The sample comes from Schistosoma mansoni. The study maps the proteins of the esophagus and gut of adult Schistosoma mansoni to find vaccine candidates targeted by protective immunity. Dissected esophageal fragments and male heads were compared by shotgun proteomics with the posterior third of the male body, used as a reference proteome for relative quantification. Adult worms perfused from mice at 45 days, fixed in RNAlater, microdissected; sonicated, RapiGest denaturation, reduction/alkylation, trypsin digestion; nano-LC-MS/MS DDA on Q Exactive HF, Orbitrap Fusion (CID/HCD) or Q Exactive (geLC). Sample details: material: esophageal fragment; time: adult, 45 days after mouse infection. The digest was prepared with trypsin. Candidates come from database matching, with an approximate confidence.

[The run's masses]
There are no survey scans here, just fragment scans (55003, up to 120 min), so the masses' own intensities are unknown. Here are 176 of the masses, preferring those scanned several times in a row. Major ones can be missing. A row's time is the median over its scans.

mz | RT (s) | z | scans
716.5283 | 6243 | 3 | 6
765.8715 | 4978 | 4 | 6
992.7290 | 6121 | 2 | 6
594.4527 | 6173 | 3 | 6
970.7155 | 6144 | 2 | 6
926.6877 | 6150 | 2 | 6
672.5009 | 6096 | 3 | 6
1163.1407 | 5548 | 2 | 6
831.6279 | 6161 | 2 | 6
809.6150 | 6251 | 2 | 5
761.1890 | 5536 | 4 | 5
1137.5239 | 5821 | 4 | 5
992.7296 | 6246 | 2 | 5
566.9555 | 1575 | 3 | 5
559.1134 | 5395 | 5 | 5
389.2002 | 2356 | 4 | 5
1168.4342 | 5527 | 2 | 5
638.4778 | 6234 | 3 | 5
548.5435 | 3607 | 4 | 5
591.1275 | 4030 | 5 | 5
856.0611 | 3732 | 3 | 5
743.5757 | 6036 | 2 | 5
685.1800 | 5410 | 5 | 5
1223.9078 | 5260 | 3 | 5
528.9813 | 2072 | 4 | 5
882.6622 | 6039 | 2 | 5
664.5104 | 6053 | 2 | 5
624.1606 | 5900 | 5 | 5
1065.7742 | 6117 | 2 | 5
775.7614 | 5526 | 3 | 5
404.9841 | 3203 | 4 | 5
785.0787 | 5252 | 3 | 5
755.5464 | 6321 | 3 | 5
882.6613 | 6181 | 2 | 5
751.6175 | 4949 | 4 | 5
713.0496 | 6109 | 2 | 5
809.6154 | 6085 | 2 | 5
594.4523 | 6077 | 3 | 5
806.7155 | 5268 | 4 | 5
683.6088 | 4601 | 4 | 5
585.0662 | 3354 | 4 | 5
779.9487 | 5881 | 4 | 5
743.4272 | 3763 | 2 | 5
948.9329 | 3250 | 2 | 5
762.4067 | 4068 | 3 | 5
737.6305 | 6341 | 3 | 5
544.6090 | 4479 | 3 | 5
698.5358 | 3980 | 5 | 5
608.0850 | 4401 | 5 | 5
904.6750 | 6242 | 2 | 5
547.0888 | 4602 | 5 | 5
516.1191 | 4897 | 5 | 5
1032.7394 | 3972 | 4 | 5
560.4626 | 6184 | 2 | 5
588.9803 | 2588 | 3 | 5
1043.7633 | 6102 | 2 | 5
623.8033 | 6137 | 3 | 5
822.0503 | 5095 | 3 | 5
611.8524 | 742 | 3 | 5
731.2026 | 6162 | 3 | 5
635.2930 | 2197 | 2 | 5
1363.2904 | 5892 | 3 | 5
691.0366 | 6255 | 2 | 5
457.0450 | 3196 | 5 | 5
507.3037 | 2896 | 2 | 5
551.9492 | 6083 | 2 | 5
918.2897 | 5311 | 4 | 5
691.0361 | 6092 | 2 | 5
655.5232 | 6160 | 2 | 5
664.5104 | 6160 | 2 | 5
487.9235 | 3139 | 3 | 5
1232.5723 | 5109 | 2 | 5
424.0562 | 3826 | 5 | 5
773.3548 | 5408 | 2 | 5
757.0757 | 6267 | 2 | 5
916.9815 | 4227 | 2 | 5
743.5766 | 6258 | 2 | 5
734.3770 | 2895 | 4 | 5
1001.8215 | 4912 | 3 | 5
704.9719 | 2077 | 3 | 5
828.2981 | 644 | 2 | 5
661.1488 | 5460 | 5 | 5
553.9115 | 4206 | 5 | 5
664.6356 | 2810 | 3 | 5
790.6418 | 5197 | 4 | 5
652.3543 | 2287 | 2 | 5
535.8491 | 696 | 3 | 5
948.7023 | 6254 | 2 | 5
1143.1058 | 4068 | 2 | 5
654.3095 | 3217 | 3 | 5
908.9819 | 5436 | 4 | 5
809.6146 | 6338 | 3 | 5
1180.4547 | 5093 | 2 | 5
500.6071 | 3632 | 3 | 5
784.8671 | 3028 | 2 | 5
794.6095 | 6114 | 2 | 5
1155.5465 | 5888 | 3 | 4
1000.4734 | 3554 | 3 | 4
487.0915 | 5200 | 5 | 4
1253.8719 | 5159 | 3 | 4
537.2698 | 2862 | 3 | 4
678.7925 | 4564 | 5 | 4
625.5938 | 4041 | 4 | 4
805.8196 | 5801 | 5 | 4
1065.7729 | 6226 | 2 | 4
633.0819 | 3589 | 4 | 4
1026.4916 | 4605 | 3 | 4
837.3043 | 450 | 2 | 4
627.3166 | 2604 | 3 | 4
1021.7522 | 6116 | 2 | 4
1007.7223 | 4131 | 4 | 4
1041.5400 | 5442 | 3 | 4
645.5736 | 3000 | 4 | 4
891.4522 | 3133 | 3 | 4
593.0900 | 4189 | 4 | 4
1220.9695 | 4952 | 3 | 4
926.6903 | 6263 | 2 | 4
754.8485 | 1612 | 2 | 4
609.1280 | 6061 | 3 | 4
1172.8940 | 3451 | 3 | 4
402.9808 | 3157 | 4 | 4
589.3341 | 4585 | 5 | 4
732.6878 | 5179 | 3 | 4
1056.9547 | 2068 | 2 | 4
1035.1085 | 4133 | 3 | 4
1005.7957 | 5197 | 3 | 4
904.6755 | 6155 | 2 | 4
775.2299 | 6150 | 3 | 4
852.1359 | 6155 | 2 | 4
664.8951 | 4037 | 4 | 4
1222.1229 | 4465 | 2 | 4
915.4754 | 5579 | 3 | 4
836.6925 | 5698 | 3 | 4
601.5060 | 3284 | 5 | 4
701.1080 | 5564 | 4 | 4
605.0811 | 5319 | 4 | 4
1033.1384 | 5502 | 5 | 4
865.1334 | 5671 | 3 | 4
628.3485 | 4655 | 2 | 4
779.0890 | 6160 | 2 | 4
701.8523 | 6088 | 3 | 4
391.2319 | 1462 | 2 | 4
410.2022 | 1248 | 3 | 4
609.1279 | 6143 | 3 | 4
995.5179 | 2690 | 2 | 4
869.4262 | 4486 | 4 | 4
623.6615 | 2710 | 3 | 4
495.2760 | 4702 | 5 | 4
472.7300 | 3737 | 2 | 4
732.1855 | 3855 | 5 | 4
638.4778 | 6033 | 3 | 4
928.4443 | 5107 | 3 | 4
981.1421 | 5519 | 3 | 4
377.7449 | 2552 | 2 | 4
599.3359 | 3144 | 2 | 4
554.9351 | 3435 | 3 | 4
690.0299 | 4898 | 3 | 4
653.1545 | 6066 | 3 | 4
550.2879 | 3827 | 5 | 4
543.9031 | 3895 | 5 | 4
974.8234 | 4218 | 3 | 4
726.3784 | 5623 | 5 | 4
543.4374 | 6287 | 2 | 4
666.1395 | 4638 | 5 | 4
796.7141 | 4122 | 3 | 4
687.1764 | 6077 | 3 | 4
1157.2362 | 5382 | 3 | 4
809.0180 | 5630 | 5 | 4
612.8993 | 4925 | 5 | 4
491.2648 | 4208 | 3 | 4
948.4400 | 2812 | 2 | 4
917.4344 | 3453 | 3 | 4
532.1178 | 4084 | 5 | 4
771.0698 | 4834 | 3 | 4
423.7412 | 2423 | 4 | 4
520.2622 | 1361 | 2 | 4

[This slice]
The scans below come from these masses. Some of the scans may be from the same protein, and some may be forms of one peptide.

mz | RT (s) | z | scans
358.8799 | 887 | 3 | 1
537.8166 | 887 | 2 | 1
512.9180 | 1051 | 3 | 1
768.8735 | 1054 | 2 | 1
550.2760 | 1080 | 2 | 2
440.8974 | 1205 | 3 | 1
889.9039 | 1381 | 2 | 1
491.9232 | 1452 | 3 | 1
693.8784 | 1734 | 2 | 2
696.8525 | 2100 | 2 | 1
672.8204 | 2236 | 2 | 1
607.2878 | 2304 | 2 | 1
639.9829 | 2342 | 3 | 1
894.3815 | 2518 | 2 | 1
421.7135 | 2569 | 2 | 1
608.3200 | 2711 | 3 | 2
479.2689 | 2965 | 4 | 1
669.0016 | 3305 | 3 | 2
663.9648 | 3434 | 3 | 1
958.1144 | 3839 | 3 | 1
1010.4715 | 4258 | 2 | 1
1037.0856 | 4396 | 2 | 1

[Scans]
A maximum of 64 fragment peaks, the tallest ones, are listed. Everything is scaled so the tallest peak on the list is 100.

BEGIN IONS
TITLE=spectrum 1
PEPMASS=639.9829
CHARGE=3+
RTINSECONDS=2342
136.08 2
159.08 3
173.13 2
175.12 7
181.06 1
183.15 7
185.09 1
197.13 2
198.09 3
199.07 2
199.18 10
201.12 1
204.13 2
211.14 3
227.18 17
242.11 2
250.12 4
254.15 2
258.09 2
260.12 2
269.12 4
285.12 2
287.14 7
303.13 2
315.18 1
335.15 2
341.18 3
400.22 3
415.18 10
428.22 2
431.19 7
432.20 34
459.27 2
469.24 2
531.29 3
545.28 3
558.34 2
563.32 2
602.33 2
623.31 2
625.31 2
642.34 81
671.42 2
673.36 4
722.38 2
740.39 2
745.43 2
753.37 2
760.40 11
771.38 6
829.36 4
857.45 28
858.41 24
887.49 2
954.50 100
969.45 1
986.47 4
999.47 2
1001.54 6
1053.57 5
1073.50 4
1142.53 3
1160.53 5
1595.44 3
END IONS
Match: ASQISATVSSQSEPIPC[+57.0215]R
Probability: 0.99
Next best: none in contention
Peak assignments: 175.12: y1, 335.15: y2, 432.20: y3, 545.28: y4, 642.34: y5, 771.38: y6, 858.41: y7, 986.47: y8, 1073.50: y9, 1160.53: y10, 159.08: b2, 287.14: b3, 400.22: b4, 415.18: y3-NH3, 625.31: y5-NH3, 753.37: y6-H2O, 969.45: y8-NH3, 1142.53: y10-H2O, 269.12: b3-H2O, 469.24: b5-H2O, 740.39: b8-H2O, 173.13: internal IS-CO, 183.15: internal PI-CO, 201.12: internal IS, 211.14: internal PI, 242.11: internal SAT-H2O, 258.09: internal PC[+57.0215], 260.12: internal SAT, 285.12: internal SSQ-H2O, 303.13: internal SSQ
Looks chimeric with: ILVPPSAASAPTR/2 at m/z 640.37, with 227.18: b2, 531.29: y5, 602.33: y6, 673.36: y7, 760.40: y8, 857.45: y9, 954.50: y10, 1053.57: y11

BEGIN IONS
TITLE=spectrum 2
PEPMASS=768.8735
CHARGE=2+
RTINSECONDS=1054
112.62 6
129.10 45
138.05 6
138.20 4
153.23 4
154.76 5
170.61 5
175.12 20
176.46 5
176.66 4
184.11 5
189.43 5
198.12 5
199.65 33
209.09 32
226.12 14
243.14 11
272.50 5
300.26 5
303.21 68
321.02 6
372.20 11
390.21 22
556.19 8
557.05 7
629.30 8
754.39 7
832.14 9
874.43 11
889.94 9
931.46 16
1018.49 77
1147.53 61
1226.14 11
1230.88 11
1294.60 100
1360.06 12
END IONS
Match: NKFESGEVNNDKR
Probability: 0.99
Next best: none in contention
Peak assignments: 175.12: y1, 303.21: y2, 874.43: y7, 931.46: y8, 1018.49: y9, 1147.53: y10, 1294.60: y11, 243.14: b2, 390.21: b3, 629.30: y5-NH3, 226.12: b2-NH3, 372.20: b3-H2O

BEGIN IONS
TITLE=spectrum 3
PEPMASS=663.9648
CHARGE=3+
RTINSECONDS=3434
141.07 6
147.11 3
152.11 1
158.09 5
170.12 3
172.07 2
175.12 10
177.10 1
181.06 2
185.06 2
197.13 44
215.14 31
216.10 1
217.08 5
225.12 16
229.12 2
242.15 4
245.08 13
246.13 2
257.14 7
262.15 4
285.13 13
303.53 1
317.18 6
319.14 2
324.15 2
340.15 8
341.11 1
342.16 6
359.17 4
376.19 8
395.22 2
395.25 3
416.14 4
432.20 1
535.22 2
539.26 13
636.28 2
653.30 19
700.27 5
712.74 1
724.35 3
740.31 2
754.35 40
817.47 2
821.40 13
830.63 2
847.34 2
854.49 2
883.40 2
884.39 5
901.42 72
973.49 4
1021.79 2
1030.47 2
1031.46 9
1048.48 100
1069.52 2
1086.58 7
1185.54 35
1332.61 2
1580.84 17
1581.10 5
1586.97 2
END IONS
Match: ELDENGFHFFTNYNSR
Probability: 0.99
Next best: none in contention
Peak assignments: 175.12: y1, 262.15: y2, 376.19: y3, 539.26: y4, 653.30: y5, 754.35: y6, 901.42: y7, 1048.48: y8, 1185.54: y9, 1332.61: y10, 158.09: y1-NH3, 359.17: y3-NH3, 636.28: y5-NH3, 883.40: y7-H2O, 884.39: y7-NH3, 1030.47: y8-H2O, 1031.46: y8-NH3, 225.12: b2-H2O, 340.15: b3-H2O, 215.14: a2, 172.07: internal NG, 216.10: internal TN, 217.08: internal DE-CO, 229.12: internal LD, 245.08: internal DE, 257.14: internal FH-CO, 285.13: internal FH, 319.14: internal NGF, 342.16: internal GFH, 416.14: internal DENG, 432.20: internal FHF

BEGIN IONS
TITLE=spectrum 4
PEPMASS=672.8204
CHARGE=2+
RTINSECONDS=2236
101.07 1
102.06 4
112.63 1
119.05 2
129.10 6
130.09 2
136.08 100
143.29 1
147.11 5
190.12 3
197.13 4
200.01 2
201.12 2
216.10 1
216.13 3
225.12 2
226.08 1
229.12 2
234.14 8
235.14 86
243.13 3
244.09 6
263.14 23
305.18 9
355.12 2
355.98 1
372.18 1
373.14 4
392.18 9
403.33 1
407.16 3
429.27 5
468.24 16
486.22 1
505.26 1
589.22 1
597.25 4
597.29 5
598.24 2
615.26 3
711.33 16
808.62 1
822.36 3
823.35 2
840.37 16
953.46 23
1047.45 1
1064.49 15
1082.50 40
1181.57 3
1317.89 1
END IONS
Match: YVELENEYASK
Probability: 0.99
Next best: none in contention
Peak assignments: 147.11: y1, 234.14: y2, 305.18: y3, 468.24: y4, 597.29: y5, 711.33: y6, 840.37: y7, 953.46: y8, 1082.50: y9, 1181.57: y10, 263.14: b2, 392.18: b3, 505.26: b4, 129.10: y1-H2O, 130.09: y1-NH3, 216.13: y2-H2O, 822.36: y7-H2O, 823.35: y7-NH3, 1064.49: y9-H2O, 235.14: a2, 201.12: internal VE-CO, 216.10: internal EN-CO, 225.12: internal EL-H2O, 226.08: internal EN-H2O, 229.12: internal VE, 243.13: internal EL, 244.09: internal EN, 355.12: internal ENE-H2O, 372.18: internal ELE, 373.14: internal ENE, 407.16: internal NEY, 486.22: internal ELEN, 102.06: imm(E), 136.08: imm(Y)

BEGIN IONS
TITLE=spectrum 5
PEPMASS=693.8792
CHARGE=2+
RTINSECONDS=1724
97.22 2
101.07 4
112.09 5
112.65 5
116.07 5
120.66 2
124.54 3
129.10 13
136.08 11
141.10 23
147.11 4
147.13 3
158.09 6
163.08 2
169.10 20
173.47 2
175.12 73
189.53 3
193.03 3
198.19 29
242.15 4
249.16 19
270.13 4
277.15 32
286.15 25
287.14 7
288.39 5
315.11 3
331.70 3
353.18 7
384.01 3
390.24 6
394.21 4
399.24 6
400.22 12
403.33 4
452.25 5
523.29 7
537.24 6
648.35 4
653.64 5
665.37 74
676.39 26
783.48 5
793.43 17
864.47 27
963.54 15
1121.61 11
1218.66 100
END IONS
Match: APPSAVAQPPAQPR
Probability: 0.99
Next best: none in contention
Peak assignments: 175.12: y1, 665.37: y6, 793.43: y7, 864.47: y8, 963.54: y9, 1121.61: y11, 1218.66: y12, 169.10: b2, 353.18: b4, 523.29: b6, 158.09: y1-NH3, 648.35: y6-NH3, 141.10: a2, 242.15: internal AVA, 394.21: internal AQPP, 452.25: internal PPSAV, 101.07: imm(Q), 112.09: imm(R-NH3)

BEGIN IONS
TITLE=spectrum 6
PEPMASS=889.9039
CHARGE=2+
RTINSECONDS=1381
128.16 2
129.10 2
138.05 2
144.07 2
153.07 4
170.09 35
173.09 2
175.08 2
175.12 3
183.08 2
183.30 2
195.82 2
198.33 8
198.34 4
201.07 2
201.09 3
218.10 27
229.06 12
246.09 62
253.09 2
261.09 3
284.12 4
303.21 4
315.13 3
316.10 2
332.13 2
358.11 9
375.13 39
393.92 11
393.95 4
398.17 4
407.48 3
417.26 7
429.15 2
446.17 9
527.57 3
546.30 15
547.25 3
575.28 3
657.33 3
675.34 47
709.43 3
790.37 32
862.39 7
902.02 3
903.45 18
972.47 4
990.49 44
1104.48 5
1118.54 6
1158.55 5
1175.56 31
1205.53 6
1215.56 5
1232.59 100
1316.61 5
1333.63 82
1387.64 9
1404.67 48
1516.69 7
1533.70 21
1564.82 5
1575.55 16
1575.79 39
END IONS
Match: NMEATGGQSIDEENRK
Probability: 0.99
Next best: none in contention
Peak assignments: 303.21: y2, 417.26: y3, 546.30: y4, 675.34: y5, 790.37: y6, 903.45: y7, 990.49: y8, 1118.54: y9, 1175.56: y10, 1232.59: y11, 1333.63: y12, 1404.67: y13, 246.09: b2, 375.13: b3, 446.17: b4, 129.10: y1-H2O, 657.33: y5-H2O, 972.47: y8-H2O, 1158.55: y10-NH3, 1215.56: y11-NH3, 1316.61: y12-NH3, 1387.64: y13-NH3, 1516.69: y14-NH3, 229.06: b2-NH3, 358.11: b3-NH3, 429.15: b4-NH3, 218.10: a2, 173.09: internal AT, 183.08: internal EA-H2O, 201.09: internal EA, 261.09: internal ME, 332.13: internal MEA

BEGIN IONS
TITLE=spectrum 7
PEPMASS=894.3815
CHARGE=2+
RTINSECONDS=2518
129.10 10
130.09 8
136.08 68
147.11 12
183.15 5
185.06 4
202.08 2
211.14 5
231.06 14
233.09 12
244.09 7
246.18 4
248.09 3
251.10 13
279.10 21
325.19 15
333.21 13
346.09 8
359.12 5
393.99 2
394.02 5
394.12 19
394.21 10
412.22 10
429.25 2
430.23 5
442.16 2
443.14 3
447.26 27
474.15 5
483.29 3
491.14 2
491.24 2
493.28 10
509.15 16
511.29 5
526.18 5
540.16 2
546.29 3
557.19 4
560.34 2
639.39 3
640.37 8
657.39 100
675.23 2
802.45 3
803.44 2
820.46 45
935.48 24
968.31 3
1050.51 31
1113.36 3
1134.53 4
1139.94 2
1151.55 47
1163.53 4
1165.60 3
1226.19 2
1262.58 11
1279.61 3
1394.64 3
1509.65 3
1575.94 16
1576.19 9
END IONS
Match: YDDDQTDDYPINSVK
Probability: 0.99
Next best: none in contention
Peak assignments: 147.11: y1, 246.18: y2, 333.21: y3, 447.26: y4, 560.34: y5, 657.39: y6, 820.46: y7, 935.48: y8, 1050.51: y9, 1151.55: y10, 1279.61: y11, 1394.64: y12, 279.10: b2, 394.12: b3, 509.15: b4, 968.31: b8, 129.10: y1-H2O, 130.09: y1-NH3, 429.25: y4-H2O, 430.23: y4-NH3, 639.39: y6-H2O, 640.37: y6-NH3, 802.45: y7-H2O, 803.44: y7-NH3, 1134.53: y10-NH3, 1262.58: y11-NH3, 491.14: b4-H2O, 1113.36: b9-H2O, 251.10: a2, 183.15: internal PI-CO, 202.08: internal NS, 211.14: internal PI, 231.06: internal DD, 244.09: internal DQ, 325.19: internal PIN, 346.09: internal DDD, 359.12: internal DDQ, 412.22: internal PINS, 474.15: internal DDDQ, 511.29: internal PINSV, 136.08: imm(Y)

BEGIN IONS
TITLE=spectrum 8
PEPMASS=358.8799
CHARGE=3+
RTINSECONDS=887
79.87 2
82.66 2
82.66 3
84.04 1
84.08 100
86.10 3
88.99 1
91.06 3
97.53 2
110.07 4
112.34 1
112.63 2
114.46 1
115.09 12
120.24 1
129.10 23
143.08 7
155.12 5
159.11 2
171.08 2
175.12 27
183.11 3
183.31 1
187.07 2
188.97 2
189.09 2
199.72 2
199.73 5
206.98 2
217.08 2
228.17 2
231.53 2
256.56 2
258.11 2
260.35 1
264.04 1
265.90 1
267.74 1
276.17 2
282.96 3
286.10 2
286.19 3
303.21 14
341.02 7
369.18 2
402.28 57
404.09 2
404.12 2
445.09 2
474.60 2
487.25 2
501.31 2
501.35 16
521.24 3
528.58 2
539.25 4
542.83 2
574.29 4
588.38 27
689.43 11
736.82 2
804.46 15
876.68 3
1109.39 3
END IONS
Match: KAADTSVVKR
Probability: 0.99
Next best: none in contention
Peak assignments: 175.12: y1, 303.21: y2, 402.28: y3, 501.35: y4, 588.38: y5, 689.43: y6, 804.46: y7, 487.25: b5, 574.29: b6, 286.19: y2-NH3, 183.11: b2-NH3, 369.18: b4-NH3, 115.09: internal AA-CO, 143.08: internal AA, 171.08: internal TS-H2O, 187.07: internal AD, 189.09: internal TS, 217.08: internal DT, 228.17: internal VK, 258.11: internal AAD, 84.08: imm(K-NH3)

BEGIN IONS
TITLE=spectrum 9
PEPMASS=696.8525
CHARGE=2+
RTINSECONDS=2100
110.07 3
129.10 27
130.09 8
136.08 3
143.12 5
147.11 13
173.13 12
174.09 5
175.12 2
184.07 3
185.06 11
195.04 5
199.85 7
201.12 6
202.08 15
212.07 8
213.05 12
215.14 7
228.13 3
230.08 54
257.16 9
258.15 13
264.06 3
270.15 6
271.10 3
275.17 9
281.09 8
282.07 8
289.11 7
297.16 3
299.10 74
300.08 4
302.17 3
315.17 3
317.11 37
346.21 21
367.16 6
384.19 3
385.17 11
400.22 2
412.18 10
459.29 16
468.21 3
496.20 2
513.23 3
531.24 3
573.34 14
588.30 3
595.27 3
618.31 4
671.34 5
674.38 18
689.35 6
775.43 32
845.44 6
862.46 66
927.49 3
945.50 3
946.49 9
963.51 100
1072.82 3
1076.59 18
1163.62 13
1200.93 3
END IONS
Match: DNSLTSTTNLAQK
Probability: 0.99
Next best: none in contention
Peak assignments: 147.11: y1, 275.17: y2, 346.21: y3, 459.29: y4, 573.34: y5, 674.38: y6, 775.43: y7, 862.46: y8, 963.51: y9, 1076.59: y10, 1163.62: y11, 230.08: b2, 317.11: b3, 531.24: b5, 129.10: y1-H2O, 130.09: y1-NH3, 257.16: y2-H2O, 258.15: y2-NH3, 845.44: y8-NH3, 945.50: y9-H2O, 946.49: y9-NH3, 212.07: b2-H2O, 213.05: b2-NH3, 299.10: b3-H2O, 300.08: b3-NH3, 412.18: b4-H2O, 513.23: b5-H2O, 202.08: a2, 289.11: a3, 173.13: internal SL-CO, 201.12: internal SL, 215.14: internal LT, 228.13: internal NL, 297.16: internal NSL-H2O, 302.17: internal SLT, 315.17: internal NSL, 400.22: internal TNLA

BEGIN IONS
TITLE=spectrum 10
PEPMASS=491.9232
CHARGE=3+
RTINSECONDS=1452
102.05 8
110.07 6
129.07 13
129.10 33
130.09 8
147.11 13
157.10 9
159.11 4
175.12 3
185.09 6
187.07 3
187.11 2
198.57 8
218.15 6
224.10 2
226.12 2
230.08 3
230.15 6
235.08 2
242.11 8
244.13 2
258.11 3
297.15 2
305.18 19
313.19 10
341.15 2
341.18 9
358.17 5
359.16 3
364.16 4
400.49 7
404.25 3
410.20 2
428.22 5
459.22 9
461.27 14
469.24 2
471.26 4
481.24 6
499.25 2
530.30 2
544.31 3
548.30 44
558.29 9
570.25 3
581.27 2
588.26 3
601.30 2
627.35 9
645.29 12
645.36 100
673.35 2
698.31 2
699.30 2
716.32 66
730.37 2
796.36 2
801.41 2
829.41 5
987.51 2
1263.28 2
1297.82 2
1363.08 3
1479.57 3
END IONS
Match: AGETKNDLPSGVSAK
Probability: 0.99
Next best: none in contention
Peak assignments: 147.11: y1, 218.15: y2, 305.18: y3, 404.25: y4, 461.27: y5, 548.30: y6, 645.36: y7, 987.51: y10, 673.35: y13 2+, 129.07: b2, 258.11: b3, 359.16: b4, 244.13: b5 2+, 601.30: b6, 716.32: b7, 829.41: b8, 129.10: y1-H2O, 130.09: y1-NH3, 530.30: y6-H2O, 627.35: y7-H2O, 341.15: b4-H2O, 469.24: b5-H2O, 698.31: b7-H2O, 699.30: b7-NH3, 801.41: a8, 157.10: internal GV, 159.11: internal VS-CO, 185.09: internal PS, 187.07: internal GE, 187.11: internal VS, 224.10: internal PSG-H2O, 230.08: internal ND, 230.15: internal TK, 242.11: internal PSG, 341.18: internal PSGV, 358.17: internal KND, 428.22: internal PSGVS, 459.22: internal TKND, 471.26: internal KNDL, 499.25: internal PSGVSA, 102.05: imm(E)

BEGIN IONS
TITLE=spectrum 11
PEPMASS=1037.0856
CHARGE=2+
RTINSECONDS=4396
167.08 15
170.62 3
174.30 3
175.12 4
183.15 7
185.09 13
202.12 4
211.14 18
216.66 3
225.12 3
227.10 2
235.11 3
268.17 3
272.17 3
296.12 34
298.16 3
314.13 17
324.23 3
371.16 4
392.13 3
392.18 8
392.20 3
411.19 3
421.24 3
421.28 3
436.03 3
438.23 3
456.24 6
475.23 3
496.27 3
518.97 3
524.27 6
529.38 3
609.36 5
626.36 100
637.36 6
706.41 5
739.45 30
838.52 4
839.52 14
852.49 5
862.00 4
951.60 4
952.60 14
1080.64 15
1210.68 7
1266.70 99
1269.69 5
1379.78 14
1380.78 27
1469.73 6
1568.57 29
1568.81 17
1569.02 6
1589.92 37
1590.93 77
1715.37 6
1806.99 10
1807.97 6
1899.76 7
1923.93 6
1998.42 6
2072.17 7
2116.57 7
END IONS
Match: GLPSEPLIGEELVIPSGLPR
Probability: 0.99
Next best: none in contention
Peak assignments: 175.12: y1, 272.17: y2, 626.36: y6, 739.45: y7, 838.52: y8, 951.60: y9, 1080.64: y10, 1266.70: y12, 1379.78: y13, 1589.92: y15, 268.17: b3, 296.12: internal PSE-H2O, 314.13: internal PSE, 324.23: internal PLI, 411.19: internal PSEP, 524.27: internal PSEPL, 637.36: internal PSEPLI

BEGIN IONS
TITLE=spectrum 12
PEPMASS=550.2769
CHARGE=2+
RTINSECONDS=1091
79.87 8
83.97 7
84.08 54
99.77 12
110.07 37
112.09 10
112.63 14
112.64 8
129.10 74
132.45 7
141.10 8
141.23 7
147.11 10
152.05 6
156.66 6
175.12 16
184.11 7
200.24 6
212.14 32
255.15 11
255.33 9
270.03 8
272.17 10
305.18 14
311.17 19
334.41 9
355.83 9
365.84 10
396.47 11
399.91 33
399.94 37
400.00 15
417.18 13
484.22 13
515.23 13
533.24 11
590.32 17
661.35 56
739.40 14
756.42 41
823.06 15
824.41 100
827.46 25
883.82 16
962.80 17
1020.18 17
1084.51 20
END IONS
Match: M[+15.9949]KYAGVESAK
Probability: 0.99
Next best: none in contention
Peak assignments: 147.11: y1, 305.18: y3, 590.32: y6, 661.35: y7, 824.41: y8, 129.10: y1-H2O, 212.14: b2-CH4SO, 84.08: imm(K-NH3)

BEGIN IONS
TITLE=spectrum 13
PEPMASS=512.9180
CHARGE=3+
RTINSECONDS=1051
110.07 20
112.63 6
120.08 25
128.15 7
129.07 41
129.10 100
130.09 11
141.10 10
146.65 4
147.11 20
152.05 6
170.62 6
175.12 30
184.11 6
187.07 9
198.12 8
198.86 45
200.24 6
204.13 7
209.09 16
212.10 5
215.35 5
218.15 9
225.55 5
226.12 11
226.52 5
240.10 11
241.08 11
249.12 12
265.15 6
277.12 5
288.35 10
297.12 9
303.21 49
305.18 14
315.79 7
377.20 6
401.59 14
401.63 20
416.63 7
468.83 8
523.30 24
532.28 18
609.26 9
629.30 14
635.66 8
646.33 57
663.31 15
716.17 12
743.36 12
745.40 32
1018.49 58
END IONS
The same neutral mass as scan 2, at another charge and at about the same time. The peaks in common include scan 2's y1, y2 and y9.
Match: NKFESGEVNNDKR
Probability: 0.98
Next best: none in contention
Peak assignments: 175.12: y1, 303.21: y2, 532.28: y4, 646.33: y5, 745.40: y6, 1018.49: y9, 663.31: b6, 629.30: y5-NH3, 226.12: b2-NH3, 609.26: b11-NH3 2+, 120.08: imm(F)

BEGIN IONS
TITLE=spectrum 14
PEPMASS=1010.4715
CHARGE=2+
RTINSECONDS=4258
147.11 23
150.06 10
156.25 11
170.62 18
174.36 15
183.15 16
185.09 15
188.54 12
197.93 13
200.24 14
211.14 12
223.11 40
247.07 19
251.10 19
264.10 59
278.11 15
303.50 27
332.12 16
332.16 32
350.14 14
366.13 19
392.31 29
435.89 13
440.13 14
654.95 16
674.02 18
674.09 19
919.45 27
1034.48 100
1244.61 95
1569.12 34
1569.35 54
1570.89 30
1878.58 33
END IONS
Match: DSFVNDKLDPIYVSYNM
Probability: 0.90
Next best: none in contention
Peak assignments: 150.06: y1, 264.10: y2, 350.14: b3, 919.45: b8, 1034.48: b9, 1244.61: b11, 247.07: y2-NH3, 332.12: b3-H2O

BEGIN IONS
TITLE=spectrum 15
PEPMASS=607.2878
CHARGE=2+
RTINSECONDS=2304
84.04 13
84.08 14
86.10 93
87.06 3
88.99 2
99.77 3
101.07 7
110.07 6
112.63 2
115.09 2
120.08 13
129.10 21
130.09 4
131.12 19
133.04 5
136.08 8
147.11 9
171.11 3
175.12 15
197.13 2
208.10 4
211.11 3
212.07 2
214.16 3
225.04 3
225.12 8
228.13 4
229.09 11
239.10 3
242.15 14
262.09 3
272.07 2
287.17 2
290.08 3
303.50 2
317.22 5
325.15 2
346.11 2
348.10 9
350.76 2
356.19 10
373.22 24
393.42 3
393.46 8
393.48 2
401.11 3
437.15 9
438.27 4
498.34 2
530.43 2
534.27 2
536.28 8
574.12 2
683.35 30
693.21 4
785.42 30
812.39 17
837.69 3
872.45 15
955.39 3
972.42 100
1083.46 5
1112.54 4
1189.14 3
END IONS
Match: IQC[+57.0215]EFYPTR
Probability: 0.99
Next best: none in contention
Peak assignments: 175.12: y1, 373.22: y3, 536.28: y4, 683.35: y5, 812.39: y6, 972.42: y7, 242.15: b2, 356.19: y3-NH3, 955.39: y7-NH3, 1083.46: y8-NH3, 225.12: b2-NH3, 214.16: a2, 262.09: internal C[+57.0215]E-CO, 272.07: internal C[+57.0215]E-H2O, 290.08: internal C[+57.0215]E, 437.15: internal C[+57.0215]EF, 84.04: imm(E-H2O), 86.10: imm(L/I), 101.07: imm(Q), 120.08: imm(F), 133.04: imm(C(cam)), 136.08: imm(Y)

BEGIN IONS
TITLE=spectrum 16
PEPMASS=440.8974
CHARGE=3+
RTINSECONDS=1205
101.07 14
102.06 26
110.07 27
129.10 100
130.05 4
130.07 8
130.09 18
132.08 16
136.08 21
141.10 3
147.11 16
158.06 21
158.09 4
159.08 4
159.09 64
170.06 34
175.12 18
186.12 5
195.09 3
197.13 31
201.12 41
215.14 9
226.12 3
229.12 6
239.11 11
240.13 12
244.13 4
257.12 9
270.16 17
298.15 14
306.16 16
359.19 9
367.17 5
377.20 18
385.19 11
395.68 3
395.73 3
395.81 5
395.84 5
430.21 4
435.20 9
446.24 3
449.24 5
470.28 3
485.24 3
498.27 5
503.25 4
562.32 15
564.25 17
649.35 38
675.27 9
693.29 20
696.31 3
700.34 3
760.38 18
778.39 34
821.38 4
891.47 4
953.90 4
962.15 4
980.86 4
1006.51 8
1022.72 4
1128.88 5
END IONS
Match: WKDIESGKTEK
Probability: 0.99
Next best: none in contention
Peak assignments: 147.11: y1, 377.20: y3, 562.32: y5, 649.35: y6, 778.39: y7, 891.47: y8, 446.24: y8 2+, 1006.51: y9, 158.09: b2 2+, 430.21: b3, 129.10: y1-H2O, 130.09: y1-NH3, 359.19: y3-H2O, 760.38: y7-H2O, 298.15: b2-NH3, 102.06: imm(E), 159.09: imm(W)

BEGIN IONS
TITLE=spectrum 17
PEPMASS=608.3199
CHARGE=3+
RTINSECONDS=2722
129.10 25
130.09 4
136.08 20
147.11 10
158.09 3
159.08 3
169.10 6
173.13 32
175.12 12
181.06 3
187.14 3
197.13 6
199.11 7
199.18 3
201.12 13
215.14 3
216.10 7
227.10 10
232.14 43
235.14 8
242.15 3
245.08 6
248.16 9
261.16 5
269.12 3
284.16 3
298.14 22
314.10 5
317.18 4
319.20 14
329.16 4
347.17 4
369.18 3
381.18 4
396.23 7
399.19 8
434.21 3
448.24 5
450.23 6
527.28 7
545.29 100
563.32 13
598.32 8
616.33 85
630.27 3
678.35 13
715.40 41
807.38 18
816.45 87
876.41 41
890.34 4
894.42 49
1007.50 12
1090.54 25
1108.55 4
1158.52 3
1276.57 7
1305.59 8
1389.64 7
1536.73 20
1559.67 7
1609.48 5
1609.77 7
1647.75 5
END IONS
Match: KSSFIDESITVAPEATK
Probability: 0.99
Next best: none in contention
Peak assignments: 147.11: y1, 248.16: y2, 319.20: y3, 448.24: y4, 545.29: y5, 616.33: y6, 715.40: y7, 816.45: y8, 450.23: b4, 563.32: b5, 678.35: b6, 807.38: b7, 894.42: b8, 1007.50: b9, 1108.55: b10, 129.10: y1-H2O, 130.09: y1-NH3, 527.28: y5-H2O, 598.32: y6-H2O, 199.11: b2-NH3, 876.41: b8-H2O, 1090.54: b10-H2O, 169.10: internal AP, 173.13: internal SI-CO, 187.14: internal IT-CO, 197.13: internal IT-H2O, 201.12: internal SI, 215.14: internal IT, 227.10: internal PE, 245.08: internal DE, 261.16: internal FI, 298.14: internal APE, 369.18: internal APEA, 399.19: internal PEAT

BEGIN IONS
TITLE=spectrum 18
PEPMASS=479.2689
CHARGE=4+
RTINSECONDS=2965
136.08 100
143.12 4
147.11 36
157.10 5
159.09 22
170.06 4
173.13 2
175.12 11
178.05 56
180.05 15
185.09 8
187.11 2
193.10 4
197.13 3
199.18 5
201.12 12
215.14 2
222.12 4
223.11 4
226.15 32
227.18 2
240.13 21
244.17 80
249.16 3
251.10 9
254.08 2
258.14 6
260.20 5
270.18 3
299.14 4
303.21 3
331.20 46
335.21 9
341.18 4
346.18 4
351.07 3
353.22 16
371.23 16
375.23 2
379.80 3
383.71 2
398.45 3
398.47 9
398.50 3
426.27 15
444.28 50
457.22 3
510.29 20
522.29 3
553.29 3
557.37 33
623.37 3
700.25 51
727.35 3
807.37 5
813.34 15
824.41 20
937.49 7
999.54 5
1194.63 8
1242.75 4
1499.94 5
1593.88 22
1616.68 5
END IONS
Match: EKLPKPSNWGGYILSPK
Probability: 0.99
Next best: none in contention
Peak assignments: 147.11: y1, 244.17: y2, 331.20: y3, 444.28: y4, 557.37: y5, 258.14: b2, 371.23: b3, 1194.63: b11, 226.15: y2-H2O, 157.10: y3-H2O 2+, 426.27: y4-H2O, 270.18: y5-H2O 2+, 240.13: b2-H2O, 353.22: b3-H2O, 173.13: internal LS-CO, 185.09: internal PS, 199.18: internal IL-CO, 201.12: internal LS, 227.18: internal IL, 299.14: internal PSN, 136.08: imm(Y), 159.09: imm(W)

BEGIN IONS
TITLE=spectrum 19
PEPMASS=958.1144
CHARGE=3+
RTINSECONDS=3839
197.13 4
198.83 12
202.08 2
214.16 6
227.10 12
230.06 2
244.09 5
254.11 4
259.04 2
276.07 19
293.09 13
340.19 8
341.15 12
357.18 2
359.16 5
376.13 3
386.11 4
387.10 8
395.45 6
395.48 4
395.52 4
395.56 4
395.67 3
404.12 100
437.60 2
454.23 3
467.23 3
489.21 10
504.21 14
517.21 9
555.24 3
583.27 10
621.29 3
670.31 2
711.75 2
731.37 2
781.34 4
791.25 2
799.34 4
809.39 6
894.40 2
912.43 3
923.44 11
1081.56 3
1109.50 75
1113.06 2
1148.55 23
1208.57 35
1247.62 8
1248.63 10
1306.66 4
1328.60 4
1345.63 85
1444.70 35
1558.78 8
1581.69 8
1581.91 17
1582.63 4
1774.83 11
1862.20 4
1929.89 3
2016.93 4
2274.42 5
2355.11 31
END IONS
Match: C[+57.0215]DQIPEINESELVHVGENGWVYER
Probability: 0.90
Next best: none in contention
Peak assignments: 467.23: y3, 923.44: y7, 1109.50: y9, 1208.57: y10, 1345.63: y11, 1444.70: y12, 2016.93: y17, 276.07: b2, 404.12: b3, 517.21: b4, 1328.60: y11-NH3, 386.11: b3-H2O, 387.10: b3-NH3, 376.13: a3, 489.21: a4, 227.10: internal PE, 244.09: internal DQ, 340.19: internal IPE, 357.18: internal DQI, 454.23: internal DQIP, 583.27: internal PEINE, 670.31: internal PEINES

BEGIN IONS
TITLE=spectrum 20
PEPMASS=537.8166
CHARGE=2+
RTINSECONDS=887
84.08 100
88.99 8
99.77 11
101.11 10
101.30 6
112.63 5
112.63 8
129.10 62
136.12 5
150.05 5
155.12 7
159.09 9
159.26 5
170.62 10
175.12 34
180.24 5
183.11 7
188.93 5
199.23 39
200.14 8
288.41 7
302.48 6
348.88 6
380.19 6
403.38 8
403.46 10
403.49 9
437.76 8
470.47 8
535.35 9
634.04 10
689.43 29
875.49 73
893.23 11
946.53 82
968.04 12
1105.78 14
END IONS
Match: KAADTSVVKR
Probability: 0.90
Next best: none in contention
Peak assignments: 175.12: y1, 689.43: y6, 875.49: y8, 946.53: y9, 200.14: b2, 183.11: b2-NH3, 101.11: a1, 84.08: imm(K-NH3)

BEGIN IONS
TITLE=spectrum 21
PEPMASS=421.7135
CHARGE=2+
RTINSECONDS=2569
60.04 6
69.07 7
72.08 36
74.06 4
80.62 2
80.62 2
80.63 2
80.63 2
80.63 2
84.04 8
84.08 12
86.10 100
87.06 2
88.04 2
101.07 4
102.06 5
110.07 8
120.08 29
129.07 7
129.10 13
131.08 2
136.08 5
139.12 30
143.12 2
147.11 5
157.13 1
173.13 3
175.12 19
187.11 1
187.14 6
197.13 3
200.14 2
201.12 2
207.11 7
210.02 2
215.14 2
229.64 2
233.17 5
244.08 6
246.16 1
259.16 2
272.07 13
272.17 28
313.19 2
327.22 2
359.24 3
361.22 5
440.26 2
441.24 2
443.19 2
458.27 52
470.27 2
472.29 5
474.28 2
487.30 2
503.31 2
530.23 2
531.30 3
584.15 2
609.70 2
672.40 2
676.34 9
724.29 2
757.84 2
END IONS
Match: [-17.0265]-QC[+57.0215]IPSVR
Probability: 0.90
Next best: none in contention
Peak assignments: 175.12: y1, 361.22: y3, 458.27: y4, 229.64: y4 2+, 272.07: b2, 440.26: y4-H2O, 441.24: y4-NH3, 84.04: a1, 244.08: a2, 187.11: internal SV, 60.04: imm(S), 72.08: imm(V), 86.10: imm(L/I), 101.07: imm(Q)

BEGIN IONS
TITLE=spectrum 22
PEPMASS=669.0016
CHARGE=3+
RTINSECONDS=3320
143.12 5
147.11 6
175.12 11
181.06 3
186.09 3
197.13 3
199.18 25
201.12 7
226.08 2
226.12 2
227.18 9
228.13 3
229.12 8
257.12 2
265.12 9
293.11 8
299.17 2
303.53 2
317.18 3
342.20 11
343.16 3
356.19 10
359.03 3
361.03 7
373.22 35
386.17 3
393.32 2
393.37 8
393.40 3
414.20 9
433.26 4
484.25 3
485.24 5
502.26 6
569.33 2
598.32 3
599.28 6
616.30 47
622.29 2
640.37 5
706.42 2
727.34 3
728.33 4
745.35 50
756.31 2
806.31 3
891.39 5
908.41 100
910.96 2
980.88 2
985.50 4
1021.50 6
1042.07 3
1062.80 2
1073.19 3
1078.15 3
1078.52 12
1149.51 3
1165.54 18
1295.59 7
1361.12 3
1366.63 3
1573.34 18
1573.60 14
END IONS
Match: LIDINAAESGIYENEPTR
Probability: 0.99
Next best: none in contention
Peak assignments: 175.12: y1, 373.22: y3, 502.26: y4, 616.30: y5, 745.35: y6, 908.41: y7, 1021.50: y8, 1078.52: y9, 1165.54: y10, 227.18: b2, 342.20: b3, 569.33: b5, 640.37: b6, 356.19: y3-NH3, 484.25: y4-H2O, 485.24: y4-NH3, 599.28: y5-NH3, 727.34: y6-H2O, 728.33: y6-NH3, 891.39: y7-NH3, 199.18: a2, 186.09: internal NA, 201.12: internal ID-CO, 228.13: internal IN, 229.12: internal ID, 257.12: internal NAA, 265.12: internal YE-CO, 293.11: internal YE, 299.17: internal INA, 343.16: internal DIN, 386.17: internal NAAE, 414.20: internal DINA

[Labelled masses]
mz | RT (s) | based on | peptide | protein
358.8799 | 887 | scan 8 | KAADTSVVKR | LIM zinc-binding domain-containing protein (A0A3Q0KKZ5)
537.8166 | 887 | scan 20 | KAADTSVVKR | LIM zinc-binding domain-containing protein (A0A3Q0KKZ5)
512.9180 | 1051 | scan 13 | NKFESGEVNNDKR | LIM zinc-binding domain-containing protein (A0A3Q0KKZ5)
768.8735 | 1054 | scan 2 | NKFESGEVNNDKR | LIM zinc-binding domain-containing protein (A0A3Q0KKZ5)
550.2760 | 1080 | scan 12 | M[+15.9949]KYAGVESAK | LIM zinc-binding domain-containing protein (A0A3Q0KKZ5)
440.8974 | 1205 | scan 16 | WKDIESGKTEK | LIM zinc-binding domain-containing protein (A0A3Q0KKZ5)
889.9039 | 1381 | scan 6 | NMEATGGQSIDEENRK | LIM zinc-binding domain-containing protein (A0A3Q0KKZ5)
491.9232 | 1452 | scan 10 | AGETKNDLPSGVSAK | LIM zinc-binding domain-containing protein (A0A3Q0KKZ5)
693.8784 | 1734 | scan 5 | APPSAVAQPPAQPR | CHCH domain-containing protein (G4VB03)
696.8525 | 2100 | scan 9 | DNSLTSTTNLAQK | LIM zinc-binding domain-containing protein (A0A3Q0KKZ5)
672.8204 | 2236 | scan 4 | YVELENEYASK | PNPO
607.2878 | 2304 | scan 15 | IQC[+57.0215]EFYPTR | DMAP-interaction domain-containing protein (A0A5K4F5A0)
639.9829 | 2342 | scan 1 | ASQISATVSSQSEPIPC[+57.0215]R | PNPO
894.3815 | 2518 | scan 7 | YDDDQTDDYPINSVK | LIM zinc-binding domain-containing protein (A0A3Q0KKZ5)
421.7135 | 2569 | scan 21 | [-17.0265]-QC[+57.0215]IPSVR | PNPO
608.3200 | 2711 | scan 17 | KSSFIDESITVAPEATK | LIM zinc-binding domain-containing protein (A0A3Q0KKZ5)
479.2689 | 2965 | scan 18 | EKLPKPSNWGGYILSPK | PNPO
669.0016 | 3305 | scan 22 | LIDINAAESGIYENEPTR | LIM zinc-binding domain-containing protein (A0A3Q0KKZ5)
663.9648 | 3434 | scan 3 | ELDENGFHFFTNYNSR | PNPO
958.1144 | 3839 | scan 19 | C[+57.0215]DQIPEINESELVHVGENGWVYER | PNPO
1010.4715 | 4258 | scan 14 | DSFVNDKLDPIYVSYNM | DMAP-interaction domain-containing protein (A0A5K4F5A0)
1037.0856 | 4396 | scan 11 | GLPSEPLIGEELVIPSGLPR | DMAP-interaction domain-containing protein (A0A5K4F5A0)

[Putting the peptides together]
- Scans 1, 3, 4, 18, 19 and 21: 6 peptides of pyridoxal 5'-phosphate synthase (PNPO, G4M1K6). These scans cover residues 73-79, 85-100, 148-165, 172-199 and 220-243 of its 246 residues.
- Scans 2, 6, 7, 8, 9, 10, 12, 13, 16, 17, 20 and 22: 10 peptides of LIM zinc-binding domain-containing protein (A0A3Q0KKZ5). These scans cover residues 20-32, 68-80, 90-99, 175-207, 213-223, 255-269, 278-287, 292-309 and 316-330 of its 445 residues.
- Scans 11, 14 and 15: 3 peptides of DMAP-interaction domain-containing protein (A0A5K4F5A0). These scans cover residues 493-512, 1469-1477 and 1858-1874 of its 1874 residues.